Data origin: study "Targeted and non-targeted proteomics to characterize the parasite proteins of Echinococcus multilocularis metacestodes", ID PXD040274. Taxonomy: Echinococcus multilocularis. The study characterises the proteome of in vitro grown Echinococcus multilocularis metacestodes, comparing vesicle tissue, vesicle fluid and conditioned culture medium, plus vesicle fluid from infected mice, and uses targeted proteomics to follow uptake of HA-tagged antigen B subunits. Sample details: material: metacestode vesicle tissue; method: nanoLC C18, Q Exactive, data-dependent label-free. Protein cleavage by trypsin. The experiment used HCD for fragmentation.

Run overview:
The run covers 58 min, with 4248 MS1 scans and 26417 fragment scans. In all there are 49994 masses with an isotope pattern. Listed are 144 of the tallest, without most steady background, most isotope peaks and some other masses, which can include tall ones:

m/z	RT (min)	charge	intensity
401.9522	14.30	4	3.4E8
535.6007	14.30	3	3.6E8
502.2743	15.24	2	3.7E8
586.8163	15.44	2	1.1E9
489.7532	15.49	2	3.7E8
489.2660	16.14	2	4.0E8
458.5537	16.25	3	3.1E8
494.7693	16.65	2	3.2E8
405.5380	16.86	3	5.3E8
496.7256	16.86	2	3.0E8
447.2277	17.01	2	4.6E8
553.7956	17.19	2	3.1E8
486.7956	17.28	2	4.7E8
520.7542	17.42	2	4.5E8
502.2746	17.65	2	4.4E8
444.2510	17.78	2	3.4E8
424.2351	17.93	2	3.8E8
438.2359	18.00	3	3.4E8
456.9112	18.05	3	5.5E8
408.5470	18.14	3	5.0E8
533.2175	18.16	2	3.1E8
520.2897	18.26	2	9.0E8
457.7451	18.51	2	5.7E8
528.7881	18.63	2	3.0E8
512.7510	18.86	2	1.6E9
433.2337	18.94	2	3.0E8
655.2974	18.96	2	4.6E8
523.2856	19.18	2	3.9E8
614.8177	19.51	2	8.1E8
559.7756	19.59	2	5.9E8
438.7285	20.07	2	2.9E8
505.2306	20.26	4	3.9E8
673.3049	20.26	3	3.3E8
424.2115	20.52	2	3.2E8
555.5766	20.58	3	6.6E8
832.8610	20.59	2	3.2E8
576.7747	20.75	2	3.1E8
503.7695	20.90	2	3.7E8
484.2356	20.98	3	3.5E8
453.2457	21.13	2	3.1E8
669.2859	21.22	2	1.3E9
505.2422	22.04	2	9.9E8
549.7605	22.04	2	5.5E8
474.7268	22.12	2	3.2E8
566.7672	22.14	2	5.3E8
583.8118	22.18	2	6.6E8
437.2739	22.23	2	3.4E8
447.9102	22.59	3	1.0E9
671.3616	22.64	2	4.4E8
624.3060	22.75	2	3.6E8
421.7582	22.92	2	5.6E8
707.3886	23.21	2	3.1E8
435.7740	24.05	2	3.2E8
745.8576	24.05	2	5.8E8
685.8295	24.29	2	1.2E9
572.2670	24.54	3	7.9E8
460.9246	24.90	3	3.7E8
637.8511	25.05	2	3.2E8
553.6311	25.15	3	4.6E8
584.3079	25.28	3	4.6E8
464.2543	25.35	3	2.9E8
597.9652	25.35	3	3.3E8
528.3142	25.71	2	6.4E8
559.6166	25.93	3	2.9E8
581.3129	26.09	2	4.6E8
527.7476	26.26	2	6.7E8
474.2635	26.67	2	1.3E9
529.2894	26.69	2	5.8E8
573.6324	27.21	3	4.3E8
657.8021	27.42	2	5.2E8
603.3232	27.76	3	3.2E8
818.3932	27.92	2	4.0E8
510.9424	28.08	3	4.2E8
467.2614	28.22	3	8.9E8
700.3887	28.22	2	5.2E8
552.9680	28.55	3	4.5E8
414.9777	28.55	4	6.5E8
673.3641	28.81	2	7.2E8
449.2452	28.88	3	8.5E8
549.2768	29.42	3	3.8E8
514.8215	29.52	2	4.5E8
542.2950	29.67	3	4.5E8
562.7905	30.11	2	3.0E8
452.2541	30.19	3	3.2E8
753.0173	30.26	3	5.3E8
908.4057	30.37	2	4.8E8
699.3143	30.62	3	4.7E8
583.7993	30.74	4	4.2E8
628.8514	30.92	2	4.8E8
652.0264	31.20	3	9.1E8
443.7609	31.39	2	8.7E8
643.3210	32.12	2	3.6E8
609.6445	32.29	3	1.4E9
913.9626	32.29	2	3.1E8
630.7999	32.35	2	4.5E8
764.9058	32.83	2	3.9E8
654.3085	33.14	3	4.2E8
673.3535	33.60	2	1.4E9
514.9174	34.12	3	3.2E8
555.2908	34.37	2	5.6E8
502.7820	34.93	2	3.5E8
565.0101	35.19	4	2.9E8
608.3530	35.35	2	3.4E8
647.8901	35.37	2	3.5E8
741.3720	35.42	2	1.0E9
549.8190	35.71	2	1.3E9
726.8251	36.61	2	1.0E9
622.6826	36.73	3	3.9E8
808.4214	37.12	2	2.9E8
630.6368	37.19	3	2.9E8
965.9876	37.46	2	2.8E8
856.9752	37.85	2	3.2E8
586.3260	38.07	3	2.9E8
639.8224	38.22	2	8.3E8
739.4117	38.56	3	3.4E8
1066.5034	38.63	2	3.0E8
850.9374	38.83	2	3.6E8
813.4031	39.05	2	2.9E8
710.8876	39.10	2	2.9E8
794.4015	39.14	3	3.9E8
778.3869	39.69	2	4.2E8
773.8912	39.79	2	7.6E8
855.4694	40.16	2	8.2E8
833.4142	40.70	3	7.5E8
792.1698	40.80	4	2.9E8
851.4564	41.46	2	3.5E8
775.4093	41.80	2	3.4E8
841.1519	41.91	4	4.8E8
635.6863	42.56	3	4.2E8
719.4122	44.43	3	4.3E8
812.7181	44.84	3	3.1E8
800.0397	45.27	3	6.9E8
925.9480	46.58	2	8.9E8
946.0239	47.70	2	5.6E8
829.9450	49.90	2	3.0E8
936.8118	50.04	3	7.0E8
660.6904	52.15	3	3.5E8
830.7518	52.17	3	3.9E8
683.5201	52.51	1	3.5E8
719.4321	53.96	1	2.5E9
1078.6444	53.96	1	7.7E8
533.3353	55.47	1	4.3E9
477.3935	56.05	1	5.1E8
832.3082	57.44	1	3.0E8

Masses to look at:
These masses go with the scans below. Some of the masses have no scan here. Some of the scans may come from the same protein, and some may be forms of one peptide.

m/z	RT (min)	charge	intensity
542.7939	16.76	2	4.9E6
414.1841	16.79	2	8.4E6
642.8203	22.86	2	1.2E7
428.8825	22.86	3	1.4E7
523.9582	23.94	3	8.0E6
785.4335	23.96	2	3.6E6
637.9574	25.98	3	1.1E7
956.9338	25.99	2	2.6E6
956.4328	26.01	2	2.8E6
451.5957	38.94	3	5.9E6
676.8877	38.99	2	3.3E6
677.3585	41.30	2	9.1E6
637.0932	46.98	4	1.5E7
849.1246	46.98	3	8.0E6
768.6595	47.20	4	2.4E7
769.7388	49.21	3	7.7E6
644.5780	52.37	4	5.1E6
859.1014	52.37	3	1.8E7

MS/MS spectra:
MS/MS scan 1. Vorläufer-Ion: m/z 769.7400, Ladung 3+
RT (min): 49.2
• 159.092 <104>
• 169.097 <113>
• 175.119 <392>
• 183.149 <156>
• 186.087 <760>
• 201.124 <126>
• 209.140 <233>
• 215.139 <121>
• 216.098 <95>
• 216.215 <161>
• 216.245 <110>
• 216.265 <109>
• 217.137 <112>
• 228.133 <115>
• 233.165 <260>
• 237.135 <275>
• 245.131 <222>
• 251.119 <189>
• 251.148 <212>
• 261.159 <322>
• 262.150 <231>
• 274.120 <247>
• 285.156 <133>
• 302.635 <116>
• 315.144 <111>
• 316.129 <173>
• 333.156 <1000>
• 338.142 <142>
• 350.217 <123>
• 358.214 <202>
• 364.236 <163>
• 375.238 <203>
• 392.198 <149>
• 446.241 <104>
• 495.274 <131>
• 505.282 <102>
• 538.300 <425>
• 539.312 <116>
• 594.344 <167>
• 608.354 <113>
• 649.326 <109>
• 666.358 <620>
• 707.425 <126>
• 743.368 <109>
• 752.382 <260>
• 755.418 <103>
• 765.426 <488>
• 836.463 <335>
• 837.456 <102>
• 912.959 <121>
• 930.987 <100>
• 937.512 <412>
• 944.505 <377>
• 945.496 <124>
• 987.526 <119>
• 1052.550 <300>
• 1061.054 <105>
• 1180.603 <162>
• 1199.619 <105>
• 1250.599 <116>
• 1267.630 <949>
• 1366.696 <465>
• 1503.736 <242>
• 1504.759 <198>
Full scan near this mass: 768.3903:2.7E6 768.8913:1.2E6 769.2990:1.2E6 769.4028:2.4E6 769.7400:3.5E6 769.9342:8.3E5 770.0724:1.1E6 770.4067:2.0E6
Identified fragments: 175.12 is y1, 262.15 is y2, 375.24 is y3, 538.30 is y4, 666.36 is y5, 765.43 is y6, 836.46 is y7, 937.51 is y8, 1180.60 is y10, 1267.63 is y11, 1366.70 is y12, 752.38 is y13 2+, 930.99 is y16 2+, 987.53 is y17 2+, 1061.05 is y18 2+, 186.09 is b2, 333.16 is b3, 446.24 is b4, 649.33 is y5-NH3, 1250.60 is y11-NH3, 315.14 is b3-H2O, 316.13 is b3-NH3, 201.12 is int. LS, 209.14 is int. HV-CO, 216.10 is int. SQ, 217.14 is int. LM-CO, 228.13 is int. VQ, 233.17 is int. FL-CO, 237.14 is int. HV, 245.13 is int. LM, 251.15 is int. LH, 261.16 is int. FL, 350.22 is int. LHV, 358.21 is int. LML, 364.24 is int. LLH, 392.20 is int. FLM, 495.27 is int. MLLH, 505.28 is int. FLML
Sequences that fit:
1) NAFLMLLHVSQDTAVQYLSR via the M+1 peak | 99%

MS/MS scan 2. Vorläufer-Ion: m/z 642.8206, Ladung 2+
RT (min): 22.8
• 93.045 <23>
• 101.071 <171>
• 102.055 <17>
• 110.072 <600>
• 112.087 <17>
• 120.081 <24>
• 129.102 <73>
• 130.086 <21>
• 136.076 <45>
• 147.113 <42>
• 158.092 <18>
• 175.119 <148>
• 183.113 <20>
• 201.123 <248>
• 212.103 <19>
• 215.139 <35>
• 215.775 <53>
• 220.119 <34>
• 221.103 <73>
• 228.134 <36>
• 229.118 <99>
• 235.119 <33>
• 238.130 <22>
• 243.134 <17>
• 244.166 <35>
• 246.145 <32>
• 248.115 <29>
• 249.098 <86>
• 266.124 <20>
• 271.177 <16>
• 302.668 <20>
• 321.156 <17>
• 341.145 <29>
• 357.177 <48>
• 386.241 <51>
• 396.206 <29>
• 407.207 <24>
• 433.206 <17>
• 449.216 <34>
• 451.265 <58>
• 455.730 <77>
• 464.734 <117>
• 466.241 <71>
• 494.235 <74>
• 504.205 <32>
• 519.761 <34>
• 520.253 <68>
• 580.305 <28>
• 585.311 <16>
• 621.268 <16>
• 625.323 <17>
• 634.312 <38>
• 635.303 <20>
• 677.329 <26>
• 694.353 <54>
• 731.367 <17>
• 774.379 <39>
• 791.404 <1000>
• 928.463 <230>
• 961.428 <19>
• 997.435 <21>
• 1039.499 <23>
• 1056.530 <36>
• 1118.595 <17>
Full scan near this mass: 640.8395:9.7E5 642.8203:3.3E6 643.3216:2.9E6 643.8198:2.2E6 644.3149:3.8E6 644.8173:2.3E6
Identified fragments: 175.12 is y1, 451.27 is y3, 580.31 is y4, 694.35 is y5, 791.40 is y6, 396.21 is y6 2+, 928.46 is y7, 464.73 is y7 2+, 1056.53 is y8, 585.31 is y9 2+, 229.12 is b2, 357.18 is b3, 494.24 is b4, 997.44 is b8, 158.09 is y1-NH3, 271.18 is y2-NH3, 677.33 is y5-NH3, 774.38 is y6-NH3, 455.73 is y7-H2O 2+, 1039.50 is y8-NH3, 519.76 is y8-H2O 2+, 520.25 is y8-NH3 2+, 201.12 is a2, 466.24 is a4, 634.31 is prec-NH3 2+, 212.10 is int. PN, 235.12 is int. HP, 238.13 is int. QH-CO, 266.12 is int. QH, 341.15 is int. PNE, 504.21 is int. PNEY, 101.07 is immonium Q, 102.06 is immonium E, 110.07 is immonium H, 112.09 is immonium R-NH3, 136.08 is immonium Y
Sequences that fit:
1) DLQHPNEYIR | 99%

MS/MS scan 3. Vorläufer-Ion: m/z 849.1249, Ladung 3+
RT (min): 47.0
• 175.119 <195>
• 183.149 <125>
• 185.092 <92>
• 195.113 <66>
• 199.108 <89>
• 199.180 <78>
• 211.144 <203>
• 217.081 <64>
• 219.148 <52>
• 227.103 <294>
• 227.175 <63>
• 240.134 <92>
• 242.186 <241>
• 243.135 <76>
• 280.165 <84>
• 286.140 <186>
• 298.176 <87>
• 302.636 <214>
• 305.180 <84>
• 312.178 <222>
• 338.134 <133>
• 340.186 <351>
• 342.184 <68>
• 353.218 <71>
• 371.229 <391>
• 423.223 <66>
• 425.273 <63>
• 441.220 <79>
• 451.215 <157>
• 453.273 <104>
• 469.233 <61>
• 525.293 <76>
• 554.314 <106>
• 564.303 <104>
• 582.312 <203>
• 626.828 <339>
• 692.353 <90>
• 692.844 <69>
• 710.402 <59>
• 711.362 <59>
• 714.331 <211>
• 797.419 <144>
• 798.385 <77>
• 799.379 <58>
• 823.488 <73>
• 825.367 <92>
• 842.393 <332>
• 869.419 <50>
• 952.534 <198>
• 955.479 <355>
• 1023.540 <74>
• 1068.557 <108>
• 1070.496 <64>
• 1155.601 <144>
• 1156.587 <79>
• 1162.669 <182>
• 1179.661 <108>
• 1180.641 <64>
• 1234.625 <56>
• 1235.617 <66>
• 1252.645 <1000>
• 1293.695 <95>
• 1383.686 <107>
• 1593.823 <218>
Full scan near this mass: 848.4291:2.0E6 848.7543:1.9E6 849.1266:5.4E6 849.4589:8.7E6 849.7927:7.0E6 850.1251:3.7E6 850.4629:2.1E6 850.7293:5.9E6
Identified fragments: 175.12 is y1, 312.18 is y2, 441.22 is y3, 714.33 is y5, 842.39 is y6, 955.48 is y7, 1068.56 is y8, 1155.60 is y9, 1252.65 is y10, 626.83 is y10 2+, 1383.69 is y11, 692.35 is y11 2+, 1593.82 is y13, 797.42 is y13 2+, 242.19 is b2, 371.23 is b3, 710.40 is b6, 823.49 is b7, 952.53 is b8, 525.29 is b9 2+, 1162.67 is b10, 825.37 is y6-NH3, 469.23 is y7-H2O 2+, 1234.63 is y10-H2O, 1235.62 is y10-NH3, 353.22 is b3-H2O, 183.15 is int. PL-CO, 185.09 is int. PS, 199.11 is int. EP-CO, 199.18 is int. LL-CO, 211.14 is int. PL, 227.10 is int. EP, 227.18 is int. LL, 243.14 is int. EL, 280.17 is int. PSI-H2O, 298.18 is int. PSI, 340.19 is int. PEL, 342.18 is int. PLM, 453.27 is int. PELL, 582.31 is int. PELLE
Sequences that fit:
1) LKEPELLEPLMPSILQC(cam)LEHR | 99%

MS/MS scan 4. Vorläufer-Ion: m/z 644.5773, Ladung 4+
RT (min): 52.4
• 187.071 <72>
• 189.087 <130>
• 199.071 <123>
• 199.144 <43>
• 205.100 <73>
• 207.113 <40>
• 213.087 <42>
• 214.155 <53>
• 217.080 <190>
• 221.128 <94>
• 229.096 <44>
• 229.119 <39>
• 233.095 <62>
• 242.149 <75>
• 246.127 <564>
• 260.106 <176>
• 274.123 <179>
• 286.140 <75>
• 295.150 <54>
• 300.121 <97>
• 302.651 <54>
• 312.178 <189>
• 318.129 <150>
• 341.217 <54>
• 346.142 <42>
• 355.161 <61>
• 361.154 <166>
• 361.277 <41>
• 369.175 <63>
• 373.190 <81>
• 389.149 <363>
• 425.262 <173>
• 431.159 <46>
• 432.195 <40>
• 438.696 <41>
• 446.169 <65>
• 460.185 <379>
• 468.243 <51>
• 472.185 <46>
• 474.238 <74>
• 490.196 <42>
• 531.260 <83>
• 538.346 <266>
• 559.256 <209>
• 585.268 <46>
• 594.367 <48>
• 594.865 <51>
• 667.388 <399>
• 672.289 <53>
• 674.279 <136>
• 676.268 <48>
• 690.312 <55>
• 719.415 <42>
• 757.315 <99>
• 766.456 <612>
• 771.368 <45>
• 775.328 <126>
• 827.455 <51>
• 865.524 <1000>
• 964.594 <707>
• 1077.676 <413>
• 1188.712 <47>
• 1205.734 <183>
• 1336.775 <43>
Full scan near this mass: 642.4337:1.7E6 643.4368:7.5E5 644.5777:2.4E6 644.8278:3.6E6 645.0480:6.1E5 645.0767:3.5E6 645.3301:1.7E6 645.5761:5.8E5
Identified fragments: 312.18 is y2, 425.26 is y3, 538.35 is y4, 667.39 is y5, 766.46 is y6, 865.52 is y7, 964.59 is y8, 1077.68 is y9, 1205.73 is y10, 1336.78 is y11, 719.42 is y12 2+, 827.46 is y14 2+, 274.12 is b2, 389.15 is b3, 460.19 is b4, 559.26 is b5, 674.28 is b6, 775.33 is b7, 295.15 is y2-NH3, 1188.71 is y10-NH3, 594.37 is y10-H2O 2+, 757.32 is b7-H2O, 246.13 is a2, 361.15 is a3, 531.26 is a5, 187.07 is int. DA, 189.09 is int. DT-CO, 199.07 is int. DT-H2O, 199.14 is int. VV, 205.10 is int. TM-CO, 214.16 is int. QL-CO, 217.08 is int. DT, 229.12 is int. ID, 233.10 is int. TM, 242.15 is int. QL, 260.11 is int. MQ, 286.14 is int. DAV, 300.12 is int. SET-H2O, 318.13 is int. SET, 341.22 is int. QLV, 373.19 is int. MQL, 474.24 is int. TMQL, 490.20 is int. ETMQ, 594.87 is y10-H2O 2+ isotope
Sequences that fit:
1) C(cam)IDAVDTFSETMQLVVVELIHR | 99%

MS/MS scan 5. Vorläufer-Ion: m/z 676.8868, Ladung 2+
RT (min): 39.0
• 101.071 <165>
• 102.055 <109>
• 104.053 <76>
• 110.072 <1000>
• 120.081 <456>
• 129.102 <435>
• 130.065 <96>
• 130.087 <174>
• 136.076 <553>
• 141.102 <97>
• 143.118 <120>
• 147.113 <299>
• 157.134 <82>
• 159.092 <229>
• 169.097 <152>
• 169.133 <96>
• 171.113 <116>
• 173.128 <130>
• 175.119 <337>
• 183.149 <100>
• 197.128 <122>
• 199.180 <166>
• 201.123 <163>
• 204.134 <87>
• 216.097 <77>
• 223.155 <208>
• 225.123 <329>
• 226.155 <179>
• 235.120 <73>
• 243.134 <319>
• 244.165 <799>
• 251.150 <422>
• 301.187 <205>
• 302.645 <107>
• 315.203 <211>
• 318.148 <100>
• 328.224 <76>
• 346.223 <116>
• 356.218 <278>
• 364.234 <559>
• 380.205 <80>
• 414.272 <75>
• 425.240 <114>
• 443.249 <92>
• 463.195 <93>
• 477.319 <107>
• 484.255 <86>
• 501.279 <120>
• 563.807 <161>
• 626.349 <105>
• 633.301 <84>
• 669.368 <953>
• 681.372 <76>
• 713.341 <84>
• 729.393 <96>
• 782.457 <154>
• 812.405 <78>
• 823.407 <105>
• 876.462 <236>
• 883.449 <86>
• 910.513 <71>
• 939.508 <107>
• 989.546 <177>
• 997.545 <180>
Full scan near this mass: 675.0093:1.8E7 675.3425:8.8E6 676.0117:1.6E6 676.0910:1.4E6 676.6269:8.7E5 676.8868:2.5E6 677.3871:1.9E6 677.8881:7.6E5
Identified fragments: 147.11 is y1, 244.17 is y2, 315.20 is y3, 414.27 is y4, 729.39 is y6, 876.46 is y7, 989.55 is y8, 563.81 is y9 2+, 364.23 is b3, 477.32 is b4, 939.51 is b7, 129.10 is y1-H2O, 130.09 is y1-NH3, 226.16 is y2-H2O, 346.22 is b3-H2O, 199.18 is a2, 463.20 is int. FWE, 102.06 is immonium E, 110.07 is immonium H, 120.08 is immonium F, 159.09 is immonium W
Sequences that fit:
1) LLHLFWEVAPK | 99%

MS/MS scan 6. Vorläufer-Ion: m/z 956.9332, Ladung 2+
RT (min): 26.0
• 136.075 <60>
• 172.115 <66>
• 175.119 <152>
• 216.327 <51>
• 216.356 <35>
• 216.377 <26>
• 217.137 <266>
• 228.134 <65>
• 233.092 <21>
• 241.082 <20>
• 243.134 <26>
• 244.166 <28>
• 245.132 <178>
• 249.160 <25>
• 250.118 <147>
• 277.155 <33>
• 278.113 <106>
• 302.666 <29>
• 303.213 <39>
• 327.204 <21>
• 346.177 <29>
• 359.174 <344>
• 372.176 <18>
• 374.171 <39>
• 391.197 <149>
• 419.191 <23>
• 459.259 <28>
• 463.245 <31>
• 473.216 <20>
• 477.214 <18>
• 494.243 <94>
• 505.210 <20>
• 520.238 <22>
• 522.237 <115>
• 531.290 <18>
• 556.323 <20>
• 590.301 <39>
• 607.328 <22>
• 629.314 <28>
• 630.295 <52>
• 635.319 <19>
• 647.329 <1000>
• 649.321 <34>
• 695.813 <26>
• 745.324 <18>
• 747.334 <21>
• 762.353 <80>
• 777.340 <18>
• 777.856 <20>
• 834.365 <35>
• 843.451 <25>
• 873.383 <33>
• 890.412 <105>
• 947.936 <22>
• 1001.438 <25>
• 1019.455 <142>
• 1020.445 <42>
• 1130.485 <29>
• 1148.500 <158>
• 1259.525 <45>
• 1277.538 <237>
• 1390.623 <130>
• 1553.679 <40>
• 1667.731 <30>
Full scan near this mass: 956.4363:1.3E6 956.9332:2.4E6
Identified fragments: 175.12 is y1, 303.21 is y2, 463.25 is y3, 647.33 is y5, 762.35 is y6, 890.41 is y7, 1019.46 is y8, 1148.50 is y9, 1277.54 is y10, 1390.62 is y11, 695.81 is y11 2+, 1553.68 is y12, 777.34 is y12 2+, 1667.73 is y13, 834.37 is y13 2+, 245.13 is b2, 359.17 is b3, 522.24 is b4, 635.32 is b5, 629.31 is y5-H2O, 630.30 is y5-NH3, 745.32 is y6-NH3, 873.38 is y7-NH3, 1001.44 is y8-H2O, 1130.49 is y9-H2O, 1259.53 is y10-H2O, 505.21 is b4-NH3, 747.33 is b6-NH3, 217.14 is a2, 494.24 is a4, 607.33 is a5, 228.13 is int. LN, 243.13 is int. LE, 249.16 is int. YL-CO, 250.12 is int. NY-CO, 277.16 is int. YL, 278.11 is int. NY, 372.18 is int. LEE, 391.20 is int. LNY, 473.22 is int. PSC(cam)K, 520.24 is int. NYLE, 136.08 is immonium Y
Sequences that fit:
1) MLNYLEEEQDPSC(cam)KR via the M+1 peak | 99%

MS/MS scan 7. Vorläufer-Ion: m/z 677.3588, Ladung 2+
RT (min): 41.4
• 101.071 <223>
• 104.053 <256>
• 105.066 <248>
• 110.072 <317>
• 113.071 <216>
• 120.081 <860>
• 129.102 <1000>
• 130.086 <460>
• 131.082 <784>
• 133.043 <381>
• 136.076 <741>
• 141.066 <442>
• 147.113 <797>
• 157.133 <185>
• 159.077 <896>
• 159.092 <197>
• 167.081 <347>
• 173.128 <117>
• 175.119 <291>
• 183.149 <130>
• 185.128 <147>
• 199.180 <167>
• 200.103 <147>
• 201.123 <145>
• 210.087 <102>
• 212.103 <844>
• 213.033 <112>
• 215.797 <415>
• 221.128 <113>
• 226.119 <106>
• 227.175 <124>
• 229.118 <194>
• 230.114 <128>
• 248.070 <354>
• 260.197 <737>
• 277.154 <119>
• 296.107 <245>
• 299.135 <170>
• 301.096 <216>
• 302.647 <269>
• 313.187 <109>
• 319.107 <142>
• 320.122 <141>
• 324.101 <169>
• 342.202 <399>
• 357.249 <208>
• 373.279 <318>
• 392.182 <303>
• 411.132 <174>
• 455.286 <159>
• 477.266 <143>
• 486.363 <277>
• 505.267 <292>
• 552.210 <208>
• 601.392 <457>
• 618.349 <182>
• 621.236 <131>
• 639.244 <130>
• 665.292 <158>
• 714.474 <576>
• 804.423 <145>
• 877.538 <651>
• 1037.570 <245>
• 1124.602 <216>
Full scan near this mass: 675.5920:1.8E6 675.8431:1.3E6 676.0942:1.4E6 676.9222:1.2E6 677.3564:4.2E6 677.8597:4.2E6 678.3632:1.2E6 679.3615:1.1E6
Identified fragments: 147.11 is y1, 260.20 is y2, 373.28 is y3, 486.36 is y4, 601.39 is y5, 714.47 is y6, 877.54 is y7, 1037.57 is y8, 1124.60 is y9, 159.08 is b2, 230.11 is b3, 129.10 is y1-H2O, 130.09 is y1-NH3, 141.07 is b2-H2O, 212.10 is b3-H2O, 299.14 is b4-H2O, 131.08 is a2, 199.18 is int. LI-CO, 201.12 is int. ID-CO, 227.18 is int. LI, 229.12 is int. ID, 248.07 is int. SC(cam), 277.15 is int. YI, 296.11 is int. C(cam)Y-CO, 301.10 is int. ASC(cam)-H2O, 319.11 is int. ASC(cam), 324.10 is int. C(cam)Y, 342.20 is int. IDL, 392.18 is int. YID, 411.13 is int. SC(cam)Y, 455.29 is int. IDLI, 505.27 is int. YIDL, 552.21 is int. C(cam)YID, 133.04 is immonium C(cam), 136.08 is immonium Y
Sequences that fit:
1) ASASC(cam)YIDLILK | 99%

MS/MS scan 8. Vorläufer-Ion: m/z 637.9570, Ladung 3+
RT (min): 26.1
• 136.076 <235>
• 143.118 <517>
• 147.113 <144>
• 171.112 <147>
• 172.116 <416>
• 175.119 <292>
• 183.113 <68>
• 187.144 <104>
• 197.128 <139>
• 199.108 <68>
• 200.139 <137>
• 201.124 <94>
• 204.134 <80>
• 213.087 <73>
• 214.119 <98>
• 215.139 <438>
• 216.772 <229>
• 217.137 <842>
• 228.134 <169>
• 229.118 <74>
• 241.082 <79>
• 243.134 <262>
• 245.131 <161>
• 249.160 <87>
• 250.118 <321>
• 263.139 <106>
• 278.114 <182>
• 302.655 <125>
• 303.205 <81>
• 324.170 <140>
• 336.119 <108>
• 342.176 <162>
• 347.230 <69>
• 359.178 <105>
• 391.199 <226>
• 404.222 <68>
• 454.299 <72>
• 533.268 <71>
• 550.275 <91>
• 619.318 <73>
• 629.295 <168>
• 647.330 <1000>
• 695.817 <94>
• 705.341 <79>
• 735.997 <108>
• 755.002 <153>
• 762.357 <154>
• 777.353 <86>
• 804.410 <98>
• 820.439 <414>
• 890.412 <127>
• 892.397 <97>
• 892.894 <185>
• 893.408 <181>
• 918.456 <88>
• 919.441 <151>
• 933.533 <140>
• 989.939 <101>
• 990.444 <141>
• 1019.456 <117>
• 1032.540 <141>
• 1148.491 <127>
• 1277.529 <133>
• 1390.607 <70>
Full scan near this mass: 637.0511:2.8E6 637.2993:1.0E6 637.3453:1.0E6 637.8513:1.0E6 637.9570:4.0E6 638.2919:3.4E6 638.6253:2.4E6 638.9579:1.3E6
Identified fragments: 175.12 is y1, 550.28 is y4, 647.33 is y5, 324.17 is y5 2+, 762.36 is y6, 890.41 is y7, 1019.46 is y8, 1148.49 is y9, 1277.53 is y10, 1390.61 is y11, 695.82 is y11 2+, 777.35 is y12 2+, 245.13 is b2, 359.18 is b3, 893.41 is b7, 217.14 is a2, 391.20 is int. LNY, 136.08 is immonium Y
Sequences that fit:
1) MLNYLEEEQDPSC(cam)KR | 99%

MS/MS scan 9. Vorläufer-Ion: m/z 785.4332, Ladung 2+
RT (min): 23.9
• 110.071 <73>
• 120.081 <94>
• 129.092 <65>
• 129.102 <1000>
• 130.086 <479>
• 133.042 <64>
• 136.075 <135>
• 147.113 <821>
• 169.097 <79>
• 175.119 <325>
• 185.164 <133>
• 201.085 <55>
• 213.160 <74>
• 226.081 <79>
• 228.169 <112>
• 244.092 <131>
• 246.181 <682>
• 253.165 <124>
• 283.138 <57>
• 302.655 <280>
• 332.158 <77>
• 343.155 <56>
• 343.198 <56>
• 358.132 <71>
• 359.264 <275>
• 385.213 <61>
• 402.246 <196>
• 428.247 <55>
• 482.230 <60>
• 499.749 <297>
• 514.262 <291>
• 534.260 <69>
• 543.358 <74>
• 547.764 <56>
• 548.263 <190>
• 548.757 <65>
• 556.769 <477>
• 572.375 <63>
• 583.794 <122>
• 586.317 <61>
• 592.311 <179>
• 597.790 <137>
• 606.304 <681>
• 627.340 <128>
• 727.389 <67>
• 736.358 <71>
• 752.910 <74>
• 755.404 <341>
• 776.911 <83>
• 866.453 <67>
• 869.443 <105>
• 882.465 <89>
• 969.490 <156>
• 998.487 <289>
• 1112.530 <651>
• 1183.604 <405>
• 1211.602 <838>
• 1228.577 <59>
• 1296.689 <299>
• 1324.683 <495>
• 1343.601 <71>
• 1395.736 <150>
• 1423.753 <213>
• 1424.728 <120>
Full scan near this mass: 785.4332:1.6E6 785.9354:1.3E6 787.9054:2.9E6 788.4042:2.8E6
Identified fragments: 147.11 is y1, 246.18 is y2, 359.26 is y3, 572.38 is y5, 586.32 is y10 2+, 514.26 is b4, 627.34 is b5, 755.40 is b6, 869.44 is b7, 998.49 is b8, 499.75 is b8 2+, 1112.53 is b9, 556.77 is b9 2+, 1211.60 is b10, 606.30 is b10 2+, 1324.68 is b11, 1423.75 is b12, 129.10 is y1-H2O, 130.09 is y1-NH3, 228.17 is y2-H2O, 253.17 is b2-NH3, 547.76 is b9-H2O 2+, 597.79 is b10-NH3 2+, 1183.60 is a10, 1296.69 is a11, 776.91 is prec-NH3 2+, 185.16 is int. VI-CO, 213.16 is int. VI, 226.08 is int. NE-H2O, 244.09 is int. NE, 358.13 is int. NEN
Sequences that fit:
1) LREDLQNENVIVK | 99%

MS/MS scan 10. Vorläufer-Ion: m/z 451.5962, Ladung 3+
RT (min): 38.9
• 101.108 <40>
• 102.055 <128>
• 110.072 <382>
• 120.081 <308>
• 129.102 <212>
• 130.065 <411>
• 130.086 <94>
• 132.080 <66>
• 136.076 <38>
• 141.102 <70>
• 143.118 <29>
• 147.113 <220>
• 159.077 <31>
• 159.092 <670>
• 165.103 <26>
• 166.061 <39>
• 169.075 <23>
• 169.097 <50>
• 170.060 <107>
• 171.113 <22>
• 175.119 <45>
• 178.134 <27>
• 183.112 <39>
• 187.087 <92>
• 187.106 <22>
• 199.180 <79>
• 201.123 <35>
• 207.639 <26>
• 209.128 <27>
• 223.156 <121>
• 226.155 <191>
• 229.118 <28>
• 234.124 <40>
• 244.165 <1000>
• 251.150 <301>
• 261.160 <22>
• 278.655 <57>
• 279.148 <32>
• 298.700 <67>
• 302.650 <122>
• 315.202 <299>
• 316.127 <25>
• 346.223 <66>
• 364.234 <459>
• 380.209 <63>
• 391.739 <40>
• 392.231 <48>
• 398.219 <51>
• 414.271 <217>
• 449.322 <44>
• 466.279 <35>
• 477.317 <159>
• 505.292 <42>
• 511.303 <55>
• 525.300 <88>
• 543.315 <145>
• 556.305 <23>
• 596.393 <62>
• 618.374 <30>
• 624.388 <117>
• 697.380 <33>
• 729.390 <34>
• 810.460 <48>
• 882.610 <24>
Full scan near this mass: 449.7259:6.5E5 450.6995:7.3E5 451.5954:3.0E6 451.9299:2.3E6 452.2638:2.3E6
Same neutral mass as scan 5, at another charge and at about the same time. Shared peaks include that scan's b3, b4, y1, y2, y3, y4 and y6.
Identified fragments: 147.11 is y1, 244.17 is y2, 315.20 is y3, 414.27 is y4, 207.64 is y4 2+, 543.32 is y5, 729.39 is y6, 364.23 is b3, 477.32 is b4, 624.39 is b5, 810.46 is b6, 129.10 is y1-H2O, 130.09 is y1-NH3, 226.16 is y2-H2O, 525.30 is y5-H2O, 346.22 is b3-H2O, 199.18 is a2, 449.32 is a4, 596.39 is a5, 141.10 is int. AP-CO, 143.12 is int. VA-CO, 169.10 is int. AP, 171.11 is int. VA, 201.12 is int. EV-CO, 223.16 is int. LH-CO, 229.12 is int. EV, 251.15 is int. LH, 261.16 is int. LF, 316.13 is int. WE, 398.22 is int. HLF, 511.30 is int. LHLF, 101.11 is immonium K, 102.06 is immonium E, 110.07 is immonium H, 120.08 is immonium F, 159.09 is immonium W
Sequences that fit:
1) LLHLFWEVAPK | 90%
2) LHLLFWEVAPK | 5%
The order of two neighbouring residues is in doubt.

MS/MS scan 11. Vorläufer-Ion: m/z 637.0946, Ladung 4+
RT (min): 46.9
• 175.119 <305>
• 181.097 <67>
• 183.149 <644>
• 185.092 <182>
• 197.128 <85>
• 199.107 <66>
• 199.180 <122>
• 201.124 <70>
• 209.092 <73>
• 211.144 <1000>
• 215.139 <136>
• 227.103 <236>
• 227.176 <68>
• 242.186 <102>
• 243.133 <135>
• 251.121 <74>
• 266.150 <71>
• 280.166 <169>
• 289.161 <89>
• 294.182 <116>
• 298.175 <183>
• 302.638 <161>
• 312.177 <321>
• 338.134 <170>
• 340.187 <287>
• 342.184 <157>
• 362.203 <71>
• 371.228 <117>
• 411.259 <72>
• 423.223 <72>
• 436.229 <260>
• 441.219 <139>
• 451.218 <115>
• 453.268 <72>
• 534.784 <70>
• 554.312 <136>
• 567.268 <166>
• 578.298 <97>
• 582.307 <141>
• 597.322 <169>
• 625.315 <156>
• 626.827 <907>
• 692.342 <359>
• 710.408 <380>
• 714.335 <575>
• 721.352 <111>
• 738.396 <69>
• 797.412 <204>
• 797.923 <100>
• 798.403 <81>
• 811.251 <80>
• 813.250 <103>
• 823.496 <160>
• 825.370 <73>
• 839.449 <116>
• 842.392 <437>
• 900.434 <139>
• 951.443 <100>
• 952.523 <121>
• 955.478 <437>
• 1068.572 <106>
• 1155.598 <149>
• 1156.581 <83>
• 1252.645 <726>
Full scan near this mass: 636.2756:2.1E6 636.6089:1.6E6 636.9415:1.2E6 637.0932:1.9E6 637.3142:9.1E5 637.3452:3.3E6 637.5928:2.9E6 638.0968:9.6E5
Same neutral mass as scan 3, at another charge and at about the same time. The peaks in common include that scan's y5, y6, y7, y9, y10, y10 2+, y11 2+ and y13 2+.
Identified fragments: 175.12 is y1, 312.18 is y2, 441.22 is y3, 714.34 is y5, 842.39 is y6, 955.48 is y7, 534.78 is y8 2+, 1155.60 is y9, 578.30 is y9 2+, 1252.65 is y10, 626.83 is y10 2+, 692.34 is y11 2+, 797.41 is y13 2+, 242.19 is b2, 371.23 is b3, 597.32 is b5, 710.41 is b6, 823.50 is b7, 952.52 is b8, 825.37 is y6-NH3, 183.15 is int. PL-CO, 185.09 is int. PS, 199.11 is int. EP-CO, 199.18 is int. LL-CO, 201.12 is int. SI, 209.09 is int. EP-H2O, 211.14 is int. PL, 215.14 is int. EL-CO, 227.10 is int. EP, 227.18 is int. LL, 243.13 is int. EL, 280.17 is int. PSI-H2O, 298.18 is int. PSI, 340.19 is int. PEL, 342.18 is int. PLM, 411.26 is int. PSIL, 453.27 is int. PELL
Sequences that fit:
1) LKEPELLEPLMPSILQC(cam)LEHR | 99%

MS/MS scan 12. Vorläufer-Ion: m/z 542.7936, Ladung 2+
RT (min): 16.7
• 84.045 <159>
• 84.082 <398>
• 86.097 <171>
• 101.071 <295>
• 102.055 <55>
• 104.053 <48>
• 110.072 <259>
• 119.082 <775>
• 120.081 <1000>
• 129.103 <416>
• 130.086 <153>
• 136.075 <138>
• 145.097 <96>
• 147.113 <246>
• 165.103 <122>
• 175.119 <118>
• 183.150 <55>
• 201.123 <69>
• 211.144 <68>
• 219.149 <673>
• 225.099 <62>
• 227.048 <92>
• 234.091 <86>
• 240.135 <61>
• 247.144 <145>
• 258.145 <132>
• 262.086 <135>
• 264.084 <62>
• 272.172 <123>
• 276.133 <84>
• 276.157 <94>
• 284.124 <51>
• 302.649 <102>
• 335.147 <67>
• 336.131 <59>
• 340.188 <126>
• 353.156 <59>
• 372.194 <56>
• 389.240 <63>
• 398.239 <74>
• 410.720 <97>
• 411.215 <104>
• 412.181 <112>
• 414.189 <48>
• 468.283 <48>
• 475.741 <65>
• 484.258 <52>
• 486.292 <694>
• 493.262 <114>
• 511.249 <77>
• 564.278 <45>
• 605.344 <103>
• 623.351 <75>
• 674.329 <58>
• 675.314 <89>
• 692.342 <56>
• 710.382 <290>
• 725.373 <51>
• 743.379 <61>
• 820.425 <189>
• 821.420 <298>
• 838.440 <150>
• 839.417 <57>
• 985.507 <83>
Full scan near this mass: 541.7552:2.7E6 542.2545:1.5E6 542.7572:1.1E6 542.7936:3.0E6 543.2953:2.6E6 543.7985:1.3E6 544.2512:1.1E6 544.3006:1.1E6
Identified fragments: 147.11 is y1, 276.16 is y2, 389.24 is y3, 486.29 is y4, 623.35 is y5, 710.38 is y6, 838.44 is y7, 985.51 is y8, 493.26 is y8 2+, 247.14 is b2, 129.10 is y1-H2O, 130.09 is y1-NH3, 258.15 is y2-H2O, 468.28 is y4-H2O, 605.34 is y5-H2O, 820.43 is y7-H2O, 821.42 is y7-NH3, 410.72 is y7-H2O 2+, 411.22 is y7-NH3 2+, 484.26 is y8-H2O 2+, 219.15 is a2, 183.15 is int. PL-CO, 211.14 is int. PL, 225.10 is int. SH, 276.13 is int. FQ, 335.15 is int. QSH-H2O, 340.19 is int. PLE, 353.16 is int. QSH, 84.05 is immonium E-H2O, 84.08 is immonium K-NH3, 86.10 is immonium L/I, 101.07 is immonium Q, 102.06 is immonium E, 110.07 is immonium H, 120.08 is immonium F
Sequences that fit:
1) VFQSHPLEK | 99%

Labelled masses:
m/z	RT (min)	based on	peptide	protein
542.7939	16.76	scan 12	VFQSHPLEK	Coatomer subunit beta (A0A068Y5X9)
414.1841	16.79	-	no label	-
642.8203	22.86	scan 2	DLQHPNEYIR	Coatomer subunit beta (A0A068Y5X9)
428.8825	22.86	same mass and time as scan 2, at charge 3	DLQHPNEYIR	Coatomer subunit beta (A0A068Y5X9)
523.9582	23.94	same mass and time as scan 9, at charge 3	LREDLQNENVIVK	Coatomer subunit beta (A0A068Y5X9)
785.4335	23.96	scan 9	LREDLQNENVIVK	Coatomer subunit beta (A0A068Y5X9)
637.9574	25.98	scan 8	MLNYLEEEQDPSC(cam)KR	Coatomer subunit beta (A0A068Y5X9)
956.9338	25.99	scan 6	MLNYLEEEQDPSC(cam)KR via the M+1 peak	Coatomer subunit beta (A0A068Y5X9)
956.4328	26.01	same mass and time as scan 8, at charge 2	MLNYLEEEQDPSC(cam)KR	Coatomer subunit beta (A0A068Y5X9)
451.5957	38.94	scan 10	LLHLFWEVAPK	Coatomer subunit beta (A0A068Y5X9)
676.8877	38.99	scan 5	LLHLFWEVAPK	Coatomer subunit beta (A0A068Y5X9)
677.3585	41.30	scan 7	ASASC(cam)YIDLILK	Coatomer subunit beta (A0A068Y5X9)
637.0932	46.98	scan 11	LKEPELLEPLMPSILQC(cam)LEHR	Coatomer subunit beta (A0A068Y5X9)
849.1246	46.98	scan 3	LKEPELLEPLMPSILQC(cam)LEHR	Coatomer subunit beta (A0A068Y5X9)
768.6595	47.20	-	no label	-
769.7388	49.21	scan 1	NAFLMLLHVSQDTAVQYLSR via the M+1 peak	Coatomer subunit beta (A0A068Y5X9)
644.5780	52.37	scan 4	C(cam)IDAVDTFSETMQLVVVELIHR	Coatomer subunit beta (A0A068Y5X9)
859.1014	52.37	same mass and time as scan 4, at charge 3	C(cam)IDAVDTFSETMQLVVVELIHR	Coatomer subunit beta (A0A068Y5X9)

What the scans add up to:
- Scans 1, 2, 3, 4, 5, 6, 7, 8, 9, 10, 11 and 12: 9 peptides of Coatomer subunit beta (EmuJ_000777200, A0A068Y5X9). These scans cover residues 28-40, 79-89, 110-119, 129-149, 179-244 and 282-293 of its 1024 residues.